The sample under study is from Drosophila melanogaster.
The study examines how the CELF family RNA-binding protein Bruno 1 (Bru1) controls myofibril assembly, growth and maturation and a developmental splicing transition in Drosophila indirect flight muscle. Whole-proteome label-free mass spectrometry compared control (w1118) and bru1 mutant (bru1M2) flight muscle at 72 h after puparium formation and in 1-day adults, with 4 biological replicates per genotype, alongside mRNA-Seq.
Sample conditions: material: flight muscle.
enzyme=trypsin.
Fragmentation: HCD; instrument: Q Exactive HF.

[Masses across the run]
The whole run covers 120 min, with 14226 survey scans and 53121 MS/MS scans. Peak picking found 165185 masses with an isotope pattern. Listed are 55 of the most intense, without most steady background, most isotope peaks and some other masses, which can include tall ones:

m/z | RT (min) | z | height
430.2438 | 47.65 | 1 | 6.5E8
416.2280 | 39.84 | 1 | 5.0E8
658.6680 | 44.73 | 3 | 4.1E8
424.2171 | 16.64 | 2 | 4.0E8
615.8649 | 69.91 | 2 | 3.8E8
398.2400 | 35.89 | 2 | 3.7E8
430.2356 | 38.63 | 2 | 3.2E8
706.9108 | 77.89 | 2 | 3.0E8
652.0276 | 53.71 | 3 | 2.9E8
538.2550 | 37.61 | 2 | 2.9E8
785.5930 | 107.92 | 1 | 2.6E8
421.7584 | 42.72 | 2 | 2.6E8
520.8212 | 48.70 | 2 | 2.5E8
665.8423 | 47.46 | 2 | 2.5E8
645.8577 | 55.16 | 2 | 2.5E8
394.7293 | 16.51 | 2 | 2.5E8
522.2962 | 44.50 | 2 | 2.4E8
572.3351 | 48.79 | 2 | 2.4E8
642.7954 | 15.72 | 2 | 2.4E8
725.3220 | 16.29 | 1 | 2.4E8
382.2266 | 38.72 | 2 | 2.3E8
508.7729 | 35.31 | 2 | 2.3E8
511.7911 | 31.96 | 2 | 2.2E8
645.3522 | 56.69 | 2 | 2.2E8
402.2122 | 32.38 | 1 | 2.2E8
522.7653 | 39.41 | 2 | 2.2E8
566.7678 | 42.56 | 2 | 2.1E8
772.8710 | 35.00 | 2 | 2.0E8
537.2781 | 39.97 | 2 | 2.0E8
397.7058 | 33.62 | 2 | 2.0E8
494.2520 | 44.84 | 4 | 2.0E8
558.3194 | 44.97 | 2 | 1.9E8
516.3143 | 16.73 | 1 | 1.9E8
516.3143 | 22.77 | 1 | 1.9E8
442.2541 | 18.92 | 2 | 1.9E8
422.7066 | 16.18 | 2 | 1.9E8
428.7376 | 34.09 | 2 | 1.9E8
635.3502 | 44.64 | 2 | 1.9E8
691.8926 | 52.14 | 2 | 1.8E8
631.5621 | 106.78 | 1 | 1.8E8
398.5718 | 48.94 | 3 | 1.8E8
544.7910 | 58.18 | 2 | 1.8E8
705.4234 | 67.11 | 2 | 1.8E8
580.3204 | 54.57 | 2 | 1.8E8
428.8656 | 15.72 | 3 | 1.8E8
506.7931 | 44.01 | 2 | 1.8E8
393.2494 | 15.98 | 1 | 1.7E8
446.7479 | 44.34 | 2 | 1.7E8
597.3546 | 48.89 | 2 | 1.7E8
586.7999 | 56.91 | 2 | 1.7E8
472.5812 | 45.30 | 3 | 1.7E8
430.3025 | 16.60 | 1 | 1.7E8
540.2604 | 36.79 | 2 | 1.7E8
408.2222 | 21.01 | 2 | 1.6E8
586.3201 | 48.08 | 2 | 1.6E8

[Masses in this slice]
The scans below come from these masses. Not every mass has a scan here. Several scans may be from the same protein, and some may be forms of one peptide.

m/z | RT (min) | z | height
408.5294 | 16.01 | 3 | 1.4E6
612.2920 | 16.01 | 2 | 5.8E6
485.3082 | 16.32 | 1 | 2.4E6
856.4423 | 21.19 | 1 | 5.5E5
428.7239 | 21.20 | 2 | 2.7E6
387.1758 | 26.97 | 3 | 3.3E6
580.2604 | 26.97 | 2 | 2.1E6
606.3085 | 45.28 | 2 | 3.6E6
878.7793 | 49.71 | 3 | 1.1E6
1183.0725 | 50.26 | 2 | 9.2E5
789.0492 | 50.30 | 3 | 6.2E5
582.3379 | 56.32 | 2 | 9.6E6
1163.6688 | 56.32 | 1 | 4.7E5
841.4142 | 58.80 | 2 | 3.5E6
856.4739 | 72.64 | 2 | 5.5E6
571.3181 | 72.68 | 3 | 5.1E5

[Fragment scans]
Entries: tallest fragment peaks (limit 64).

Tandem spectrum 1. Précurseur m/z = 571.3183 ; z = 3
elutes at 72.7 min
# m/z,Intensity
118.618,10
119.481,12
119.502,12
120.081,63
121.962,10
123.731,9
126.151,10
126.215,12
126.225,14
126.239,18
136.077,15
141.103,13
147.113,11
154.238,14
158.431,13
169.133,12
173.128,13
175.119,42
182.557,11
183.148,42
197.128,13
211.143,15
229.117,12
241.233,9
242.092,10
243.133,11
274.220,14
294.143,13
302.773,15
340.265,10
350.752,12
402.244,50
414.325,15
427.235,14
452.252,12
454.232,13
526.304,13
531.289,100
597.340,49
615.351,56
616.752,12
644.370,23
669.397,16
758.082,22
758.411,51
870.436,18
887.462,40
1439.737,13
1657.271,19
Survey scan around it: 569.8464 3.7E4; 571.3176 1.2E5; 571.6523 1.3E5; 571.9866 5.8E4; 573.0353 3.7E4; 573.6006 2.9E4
Potential peptides:
- APVFTVPLENIENLR (confident, 99%)
Source protein: Titin (sls, Q9I7U4)
Peak labels:
imm(F)	120.081
a2	141.103
internal-PV-CO	169.133
y1	175.119
internal-PL-CO	183.148
internal-PV	197.128
internal-PL	211.143
internal-LE	243.133
y3	402.244
internal-PLEN	454.232
y4	531.289
b6-H2O	597.340
b6	615.351
y5	644.370
y6	758.411
y7-NH3	870.436
y7	887.462

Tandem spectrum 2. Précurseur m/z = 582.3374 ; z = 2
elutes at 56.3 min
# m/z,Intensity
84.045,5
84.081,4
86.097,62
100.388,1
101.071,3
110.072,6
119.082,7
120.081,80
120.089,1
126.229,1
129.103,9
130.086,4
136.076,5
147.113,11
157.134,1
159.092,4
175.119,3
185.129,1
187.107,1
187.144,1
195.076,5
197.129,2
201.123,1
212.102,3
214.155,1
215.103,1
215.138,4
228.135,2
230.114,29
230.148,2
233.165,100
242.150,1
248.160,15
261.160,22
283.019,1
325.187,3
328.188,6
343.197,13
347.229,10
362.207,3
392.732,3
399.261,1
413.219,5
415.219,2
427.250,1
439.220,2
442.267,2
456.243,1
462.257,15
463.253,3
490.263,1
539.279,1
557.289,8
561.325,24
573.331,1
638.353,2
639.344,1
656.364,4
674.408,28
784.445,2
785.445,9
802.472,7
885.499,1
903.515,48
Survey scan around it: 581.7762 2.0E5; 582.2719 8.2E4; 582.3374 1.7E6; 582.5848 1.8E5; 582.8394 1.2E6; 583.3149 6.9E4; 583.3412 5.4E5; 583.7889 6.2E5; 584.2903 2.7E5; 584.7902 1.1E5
Potential peptides:
- FITQIVDVTK (confident, 99%)
Source protein: Titin (sls, Q9I7U4)
Peak labels:
imm(Q-NH3)	84.045
imm(K-NH3)	84.081
imm(L/I)	86.097
imm(Q)	101.071
imm(F)	120.081
y1-H2O	129.103
y1-NH3	130.086
y1	147.113
internal-VD-CO	187.107
internal-IT-CO	187.144
internal-IT-H2O	197.129
internal-VT	201.123
internal-TQ-H2O	212.102
internal-QI-CO	214.155
internal-VD	215.103
internal-IT	215.138
internal-TQ	230.114
y2-H2O	230.148
a2	233.165
internal-QI	242.150
y2	248.160
b2	261.160
internal-ITQ-H2O	325.187
internal-IVD	328.188
internal-ITQ	343.197
y3	347.229
b3	362.207
y7-H2O^2+	392.732
internal-VDVT	415.219
internal-TQIV	442.267
internal-QIVD	456.243
y4	462.257
b4	490.263
y5	561.325
p-H2O^2+	573.331
y6	674.408
y7-NH3	785.445
y7	802.472
y8-H2O	885.499
y8	903.515

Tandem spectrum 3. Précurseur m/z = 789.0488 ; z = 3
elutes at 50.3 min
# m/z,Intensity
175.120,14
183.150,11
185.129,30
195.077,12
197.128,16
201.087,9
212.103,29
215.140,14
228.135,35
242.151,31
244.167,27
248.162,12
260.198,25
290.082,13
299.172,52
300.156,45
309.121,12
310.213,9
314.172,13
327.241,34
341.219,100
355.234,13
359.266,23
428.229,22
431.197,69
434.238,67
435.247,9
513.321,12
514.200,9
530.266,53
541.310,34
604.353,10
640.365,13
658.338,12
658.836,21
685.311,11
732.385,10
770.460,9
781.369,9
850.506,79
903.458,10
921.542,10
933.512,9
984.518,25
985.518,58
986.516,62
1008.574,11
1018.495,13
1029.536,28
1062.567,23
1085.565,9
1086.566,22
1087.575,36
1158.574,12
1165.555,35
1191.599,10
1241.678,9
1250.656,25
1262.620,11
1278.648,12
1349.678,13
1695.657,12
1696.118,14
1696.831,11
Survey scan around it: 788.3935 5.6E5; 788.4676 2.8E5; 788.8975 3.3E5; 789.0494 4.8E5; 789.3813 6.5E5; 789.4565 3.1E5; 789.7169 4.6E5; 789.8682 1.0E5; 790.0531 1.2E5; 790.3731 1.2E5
Potential peptides:
- ELEC[Carbamidomethyl]PQGQQADTSAPLVAEPPK (probable, 90%)
Source protein: Titin (sls, Q9I7U4)
Peak labels:
a2	215.140
y2	244.167
y3	341.219
b4-H2O	514.200
y6	640.365
y8	850.506
y9	921.542
y10	1008.574

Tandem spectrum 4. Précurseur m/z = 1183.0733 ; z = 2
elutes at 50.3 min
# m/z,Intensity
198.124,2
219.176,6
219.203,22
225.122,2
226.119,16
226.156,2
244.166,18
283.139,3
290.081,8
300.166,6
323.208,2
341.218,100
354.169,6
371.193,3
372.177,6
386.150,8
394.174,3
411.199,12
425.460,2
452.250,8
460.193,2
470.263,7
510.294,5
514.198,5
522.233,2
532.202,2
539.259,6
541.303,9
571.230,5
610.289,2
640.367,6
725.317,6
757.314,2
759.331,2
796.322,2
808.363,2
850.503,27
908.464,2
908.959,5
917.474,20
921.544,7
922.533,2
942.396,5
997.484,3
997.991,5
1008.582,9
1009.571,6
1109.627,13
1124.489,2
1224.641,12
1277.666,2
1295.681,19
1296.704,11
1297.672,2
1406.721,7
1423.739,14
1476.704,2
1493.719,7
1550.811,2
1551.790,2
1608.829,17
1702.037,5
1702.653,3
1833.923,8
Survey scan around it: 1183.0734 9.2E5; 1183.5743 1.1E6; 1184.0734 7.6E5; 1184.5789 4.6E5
Same neutral mass as scan 3, at another charge and at about the same time. Shared peaks include scan 3's y2, y3, y6, y8, y9 and y10.
Potential peptides:
- ELEC[Carbamidomethyl]PQGQQADTSAPLVAEPPK (confident, 99%)
Source protein: Titin (sls, Q9I7U4)
Peak labels:
internal-PQ-CO	198.124
b2-H2O	225.122
internal-PQ	226.119
y2-H2O	226.156
y2	244.166
internal-PQG	283.139
internal-EC[Carbamidomethyl]	290.081
y3-H2O	323.208
y3	341.218
b3-H2O	354.169
b3	372.177
internal-C[Carbamidomethyl]PQ	386.150
internal-PQGQ	411.199
y4-H2O	452.250
y4	470.263
internal-PLVAE	510.294
b4-H2O	514.198
b4	532.202
internal-PQGQQ	539.259
y5	541.303
y6	640.367
b6	757.314
b7-H2O	796.322
y8	850.503
y18-H2O^2+	908.464
y18-NH3^2+	908.959
y18^2+	917.474
y9	921.544
b8	942.396
y19^2+	997.484
y19^2+ isotope	997.991
y10	1008.582
y11	1109.627
b10-NH3	1124.489
y12	1224.641
y13-H2O	1277.666
y13	1295.681
y14-NH3	1406.721
y14	1423.739
y15	1551.790
y16	1608.829
y18	1833.923

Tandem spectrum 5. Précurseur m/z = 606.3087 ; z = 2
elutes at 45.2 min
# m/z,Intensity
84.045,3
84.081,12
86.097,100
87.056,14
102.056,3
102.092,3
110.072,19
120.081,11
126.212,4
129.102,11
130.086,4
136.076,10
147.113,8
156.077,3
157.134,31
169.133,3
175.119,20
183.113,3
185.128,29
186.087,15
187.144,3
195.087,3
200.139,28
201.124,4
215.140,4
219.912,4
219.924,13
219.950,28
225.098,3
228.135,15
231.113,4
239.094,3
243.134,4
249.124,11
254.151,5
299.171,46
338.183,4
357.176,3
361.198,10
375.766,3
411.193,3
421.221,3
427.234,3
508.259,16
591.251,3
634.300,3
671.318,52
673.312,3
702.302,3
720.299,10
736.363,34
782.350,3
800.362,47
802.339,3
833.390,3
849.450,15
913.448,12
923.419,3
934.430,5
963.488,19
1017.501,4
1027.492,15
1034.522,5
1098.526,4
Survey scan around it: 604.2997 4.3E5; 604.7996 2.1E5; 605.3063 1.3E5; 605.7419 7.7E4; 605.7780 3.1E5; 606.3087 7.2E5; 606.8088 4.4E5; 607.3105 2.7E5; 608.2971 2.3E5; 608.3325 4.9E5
Potential peptides:
- IANLEYSM[Oxidation]VR (confident, 99%)
Source protein: Titin (sls, Q9I7U4)
Peak labels:
imm(E-H2O)	84.045
imm(L/I)	86.097
imm(N)	87.056
imm(E)	102.056
imm(Y)	136.076
a2	157.134
y1	175.119
b2	185.128
internal-AN	186.087
internal-NL-CO	200.139
internal-LE-CO	215.140
internal-NL	228.135
internal-LE	243.134
b3	299.171
internal-NLE	357.176
y3	421.221
y4	508.259
y5	671.318
y6-CH4SO	736.363
y6-H2O	782.350
y6	800.362
y7-CH4SO	849.450
y7	913.448
y8-CH4SO	963.488
y8	1027.492
y9-CH4SO	1034.522
y9	1098.526

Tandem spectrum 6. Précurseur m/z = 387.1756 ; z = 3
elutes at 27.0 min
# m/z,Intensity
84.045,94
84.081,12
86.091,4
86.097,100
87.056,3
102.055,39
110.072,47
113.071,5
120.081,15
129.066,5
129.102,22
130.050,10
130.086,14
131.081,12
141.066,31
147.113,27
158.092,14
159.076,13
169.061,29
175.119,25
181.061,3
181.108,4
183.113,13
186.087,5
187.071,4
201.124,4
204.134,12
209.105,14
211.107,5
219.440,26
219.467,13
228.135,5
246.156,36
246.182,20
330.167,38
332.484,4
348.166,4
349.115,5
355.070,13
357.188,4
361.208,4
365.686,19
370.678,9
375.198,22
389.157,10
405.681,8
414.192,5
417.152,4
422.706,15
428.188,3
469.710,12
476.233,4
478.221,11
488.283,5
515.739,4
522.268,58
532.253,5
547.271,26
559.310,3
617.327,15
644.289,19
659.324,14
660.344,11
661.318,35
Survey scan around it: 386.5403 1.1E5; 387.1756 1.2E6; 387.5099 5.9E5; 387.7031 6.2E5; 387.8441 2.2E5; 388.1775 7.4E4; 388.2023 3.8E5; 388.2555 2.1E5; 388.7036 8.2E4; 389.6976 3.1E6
Potential peptides:
- EGENAHFEAR (confident, 99%)
Source protein: Titin (sls, Q9I7U4)
Peak labels:
imm(E-H2O)	84.045
imm(N)	87.056
a1	102.055
imm(H)	110.072
imm(F)	120.081
y1-NH3	158.092
a2	159.076
b2-H2O	169.061
y1	175.119
b2	187.071
y2	246.156
y5^2+	330.167
y3-H2O	357.188
y6^2+	365.686
y3	375.198
y7-NH3^2+	414.192
y7^2+	422.706
y8-H2O^2+	478.221
y9^2+	515.739
y4	522.268
y5	659.324
Apparently also in the isolation window: LNADDVK, charge 2, m/z 387.70; its peaks: y1 147.113, b2 228.135, y2 246.182, y3 361.208, y4 476.233, y5 547.271, y6 661.318

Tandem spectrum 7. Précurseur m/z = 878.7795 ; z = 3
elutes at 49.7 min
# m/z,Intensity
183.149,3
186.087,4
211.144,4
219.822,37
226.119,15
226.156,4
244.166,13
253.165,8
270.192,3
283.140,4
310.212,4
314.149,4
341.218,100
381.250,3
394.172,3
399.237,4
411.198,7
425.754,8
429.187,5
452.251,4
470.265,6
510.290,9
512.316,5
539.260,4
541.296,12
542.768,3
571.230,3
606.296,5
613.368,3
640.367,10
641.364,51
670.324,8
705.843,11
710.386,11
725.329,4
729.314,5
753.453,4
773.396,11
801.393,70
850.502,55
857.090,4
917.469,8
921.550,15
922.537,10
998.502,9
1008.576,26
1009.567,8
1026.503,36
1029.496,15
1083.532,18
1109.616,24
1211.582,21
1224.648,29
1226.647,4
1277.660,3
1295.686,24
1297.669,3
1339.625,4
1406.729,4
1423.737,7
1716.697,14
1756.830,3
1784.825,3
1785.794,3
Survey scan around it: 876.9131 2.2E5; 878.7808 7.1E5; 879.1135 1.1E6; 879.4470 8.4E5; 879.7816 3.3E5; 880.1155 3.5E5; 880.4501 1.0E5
Relative to scan 4, the neutral mass is about 269.18 Da heavier. Shared peaks include scan 4's y8, y9, y10, y11, y12, y13, y14 and y18^2+. Moved by the same mass: that scan's b3 to 641.364 (b5 here), b4 to 801.393 (b6 here), b6 to 1026.503 (b8 here), b8 to 1211.582 (b10 here).
Potential peptides:
- IRELEC[Carbamidomethyl]PQGQQADTSAPLVAEPPK (confident, 99%)
Source protein: Titin (sls, Q9I7U4)
Peak labels:
internal-PL-CO	183.149
internal-QG	186.087
internal-PL	211.144
internal-PQ	226.119
y2-H2O	226.156
y2	244.166
b2-NH3	253.165
b2	270.192
internal-PQG	283.140
internal-PLV	310.212
y3	341.218
internal-APLV	381.250
b3	399.237
internal-PQGQ	411.198
y8^2+	425.754
y4-H2O	452.251
y4	470.265
internal-PLVAE	510.290
b4	512.316
internal-PQGQQ	539.260
y5	541.296
b10^2+	606.296
a5	613.368
y6	640.367
b5	641.364
b11^2+	670.324
b12^2+	705.843
y7	753.453
a6	773.396
b6	801.393
y8	850.502
y18^2+	917.469
y9	921.550
y10	1008.576
b8	1026.503
b9	1083.532
y11	1109.616
b10	1211.582
y12	1224.648
y13-H2O	1277.660
y13	1295.686
y14-NH3	1406.729
y14	1423.737
a16	1756.830
b16	1784.825

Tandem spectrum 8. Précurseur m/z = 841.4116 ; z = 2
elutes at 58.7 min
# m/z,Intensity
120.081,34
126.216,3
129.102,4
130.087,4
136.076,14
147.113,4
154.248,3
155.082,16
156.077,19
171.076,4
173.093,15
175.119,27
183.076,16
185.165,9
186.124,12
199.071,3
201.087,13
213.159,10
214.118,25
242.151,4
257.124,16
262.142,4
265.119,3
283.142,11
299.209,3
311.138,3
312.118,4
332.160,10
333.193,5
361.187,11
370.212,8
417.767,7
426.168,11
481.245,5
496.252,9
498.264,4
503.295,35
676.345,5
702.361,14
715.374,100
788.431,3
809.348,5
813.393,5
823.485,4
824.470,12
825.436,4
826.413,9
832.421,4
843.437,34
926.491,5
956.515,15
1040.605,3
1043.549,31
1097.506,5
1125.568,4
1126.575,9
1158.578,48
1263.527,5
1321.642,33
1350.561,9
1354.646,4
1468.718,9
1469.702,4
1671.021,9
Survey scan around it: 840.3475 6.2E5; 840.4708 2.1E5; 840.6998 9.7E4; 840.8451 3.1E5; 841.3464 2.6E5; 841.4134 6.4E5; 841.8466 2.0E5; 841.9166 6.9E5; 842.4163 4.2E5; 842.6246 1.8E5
Potential peptides:
- GGVFYDSLQPDSLQR (confident, 99%)
Source protein: Titin (sls, Q9I7U4)
Peak labels:
imm(F)	120.081
imm(Y)	136.076
y1	175.119
a3	186.124
b3	214.118
internal-LQ	242.151
internal-FY-CO	283.142
internal-FY	311.138
a4	333.193
b4	361.187
internal-FYD	426.168
y4	503.295
y6	715.374
y7-NH3	826.413
y7	843.437
y8	956.515
y9	1043.549
y10	1158.578
y11	1321.642
y12	1468.718

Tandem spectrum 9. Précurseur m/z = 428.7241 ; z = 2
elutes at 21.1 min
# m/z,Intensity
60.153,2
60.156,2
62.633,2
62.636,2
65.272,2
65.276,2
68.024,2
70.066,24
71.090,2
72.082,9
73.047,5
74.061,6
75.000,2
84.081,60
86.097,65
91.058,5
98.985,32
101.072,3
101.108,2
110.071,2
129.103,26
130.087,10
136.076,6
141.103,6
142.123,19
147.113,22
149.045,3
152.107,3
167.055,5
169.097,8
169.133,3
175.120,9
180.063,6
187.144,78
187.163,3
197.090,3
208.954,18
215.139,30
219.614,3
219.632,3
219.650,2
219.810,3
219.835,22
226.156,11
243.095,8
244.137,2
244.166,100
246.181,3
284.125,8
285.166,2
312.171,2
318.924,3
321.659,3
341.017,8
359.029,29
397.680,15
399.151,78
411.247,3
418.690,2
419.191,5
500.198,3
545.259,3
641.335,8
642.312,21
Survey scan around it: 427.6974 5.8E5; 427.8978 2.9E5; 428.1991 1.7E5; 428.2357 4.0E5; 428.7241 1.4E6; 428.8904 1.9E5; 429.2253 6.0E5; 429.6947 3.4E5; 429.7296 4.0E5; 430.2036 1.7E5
Potential peptides:
- ITPADDPK (probable, 95%)
Source protein: Titin (sls, Q9I7U4)
Peak labels:
imm(P)	70.066
imm(T)	74.061
imm(K-NH3)	84.081
imm(L/I)	86.097
imm(K)	101.108
y1-H2O	129.103
y1-NH3	130.087
internal-PA-CO	141.103
y1	147.113
internal-PA	169.097
a2	187.144
b2	215.139
y2-H2O	226.156
y2	244.166
internal-PAD	284.125
y6^2+	321.659
internal-PADD	399.151
y5	545.259
y6	642.312

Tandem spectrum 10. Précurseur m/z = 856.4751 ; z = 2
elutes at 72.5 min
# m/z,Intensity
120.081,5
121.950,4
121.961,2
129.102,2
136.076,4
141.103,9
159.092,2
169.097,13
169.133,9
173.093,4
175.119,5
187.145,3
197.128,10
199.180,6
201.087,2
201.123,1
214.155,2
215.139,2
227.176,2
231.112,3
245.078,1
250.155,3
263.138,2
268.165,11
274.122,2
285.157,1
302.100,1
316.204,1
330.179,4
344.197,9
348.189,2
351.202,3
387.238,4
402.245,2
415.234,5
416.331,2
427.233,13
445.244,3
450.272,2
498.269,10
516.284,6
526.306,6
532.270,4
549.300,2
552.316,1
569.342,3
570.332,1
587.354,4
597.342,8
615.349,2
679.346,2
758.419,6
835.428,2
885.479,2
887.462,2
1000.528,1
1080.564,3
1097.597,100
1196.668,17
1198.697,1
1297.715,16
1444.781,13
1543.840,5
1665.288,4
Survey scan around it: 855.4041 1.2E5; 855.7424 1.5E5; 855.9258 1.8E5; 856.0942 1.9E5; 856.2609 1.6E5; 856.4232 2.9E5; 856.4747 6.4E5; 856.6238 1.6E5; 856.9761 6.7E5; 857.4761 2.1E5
Same neutral mass as scan 1, at another charge and at about the same time. Shared peaks include scan 1's b6, y1, y3, y6 and y7.
Potential peptides:
- APVFTVPLENIENLR (confident, 99%)
Source protein: Titin (sls, Q9I7U4)
Peak labels:
imm(F)	120.081
a2	141.103
b2	169.097
internal-PV-CO	169.133
y1	175.119
internal-PV	197.128
internal-TV	201.123
b3-H2O	250.155
b3	268.165
internal-PVF	344.197
a4	387.238
y3	402.245
b4	415.234
internal-PVFT	445.244
b5-H2O	498.269
b5	516.284
y9^2+	549.300
a6	587.354
b6-H2O	597.342
b6	615.349
y6	758.419
y7	887.462
y8	1000.528
y9-NH3	1080.564
y9	1097.597
y10	1196.668
y11	1297.715
y12	1444.781
y13	1543.840

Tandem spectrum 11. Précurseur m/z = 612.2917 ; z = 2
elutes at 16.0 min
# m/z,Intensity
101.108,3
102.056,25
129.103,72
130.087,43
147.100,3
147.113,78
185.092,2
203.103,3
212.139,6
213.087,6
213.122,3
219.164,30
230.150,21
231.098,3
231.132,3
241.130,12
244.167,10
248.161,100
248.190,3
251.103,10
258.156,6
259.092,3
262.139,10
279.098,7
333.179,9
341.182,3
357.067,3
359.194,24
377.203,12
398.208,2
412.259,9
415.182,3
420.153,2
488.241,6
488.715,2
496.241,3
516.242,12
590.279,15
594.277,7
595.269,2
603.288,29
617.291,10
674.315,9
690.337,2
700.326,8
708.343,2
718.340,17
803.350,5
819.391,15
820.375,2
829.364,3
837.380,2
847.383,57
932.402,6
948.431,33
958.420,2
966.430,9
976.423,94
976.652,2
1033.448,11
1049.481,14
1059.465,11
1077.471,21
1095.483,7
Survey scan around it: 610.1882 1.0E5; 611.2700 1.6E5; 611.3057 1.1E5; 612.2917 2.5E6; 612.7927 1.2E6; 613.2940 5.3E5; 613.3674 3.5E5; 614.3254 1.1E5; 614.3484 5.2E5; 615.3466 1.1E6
Potential peptides:
- TREETTEETK (confident, 99%)
Source protein: Titin (sls, Q9I7U4)
Peak labels:
imm(K)	101.108
imm(E)	102.056
y1-H2O	129.103
y1-NH3	130.087
y1	147.113
internal-TT-H2O	185.092
internal-TT	203.103
internal-ET-H2O	213.087
y2-H2O	230.150
internal-ET	231.098
y2-NH3	231.132
b2-NH3	241.130
y2	248.161
b2	258.156
internal-EE	259.092
y3-H2O	359.194
y3	377.203
y4-H2O	488.241
b8^2+	488.715
b4	516.242
p-H2O^2+	603.288
b5	617.291
y6-H2O	690.337
b6-H2O	700.326
y6	708.343
b6	718.340
a7	819.391
b7-H2O	829.364
y7	837.380
b7	847.383
a8	948.431
b8-H2O	958.420
y8	966.430
b8	976.423
a9	1049.481
b9-H2O	1059.465
b9	1077.471

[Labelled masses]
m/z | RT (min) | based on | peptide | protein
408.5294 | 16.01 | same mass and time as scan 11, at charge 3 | TREETTEETK | sls
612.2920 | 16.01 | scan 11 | TREETTEETK | sls
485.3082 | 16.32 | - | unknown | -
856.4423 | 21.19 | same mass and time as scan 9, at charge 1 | ITPADDPK | sls
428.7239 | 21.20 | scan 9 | ITPADDPK | sls
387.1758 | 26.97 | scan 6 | EGENAHFEAR | sls
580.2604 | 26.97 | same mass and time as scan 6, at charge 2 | EGENAHFEAR | sls
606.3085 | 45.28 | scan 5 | IANLEYSM[Oxidation]VR | sls
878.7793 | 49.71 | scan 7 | IRELEC[Carbamidomethyl]PQGQQADTSAPLVAEPPK | sls
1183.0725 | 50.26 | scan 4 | ELEC[Carbamidomethyl]PQGQQADTSAPLVAEPPK | sls
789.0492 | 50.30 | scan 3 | ELEC[Carbamidomethyl]PQGQQADTSAPLVAEPPK | sls
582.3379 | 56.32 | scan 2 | FITQIVDVTK | sls
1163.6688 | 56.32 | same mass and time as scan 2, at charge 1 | FITQIVDVTK | sls
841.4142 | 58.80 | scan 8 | GGVFYDSLQPDSLQR | sls
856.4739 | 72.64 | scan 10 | APVFTVPLENIENLR | sls
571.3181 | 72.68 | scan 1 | APVFTVPLENIENLR | sls

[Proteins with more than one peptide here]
- Scans 1, 2, 3, 4, 5, 6, 7, 8, 9, 10 and 11: 9 peptides of Titin (sls, Q9I7U4). These scans cover residues 3226-3274, 3378-3397 and 3400-3432 of its 18141 residues.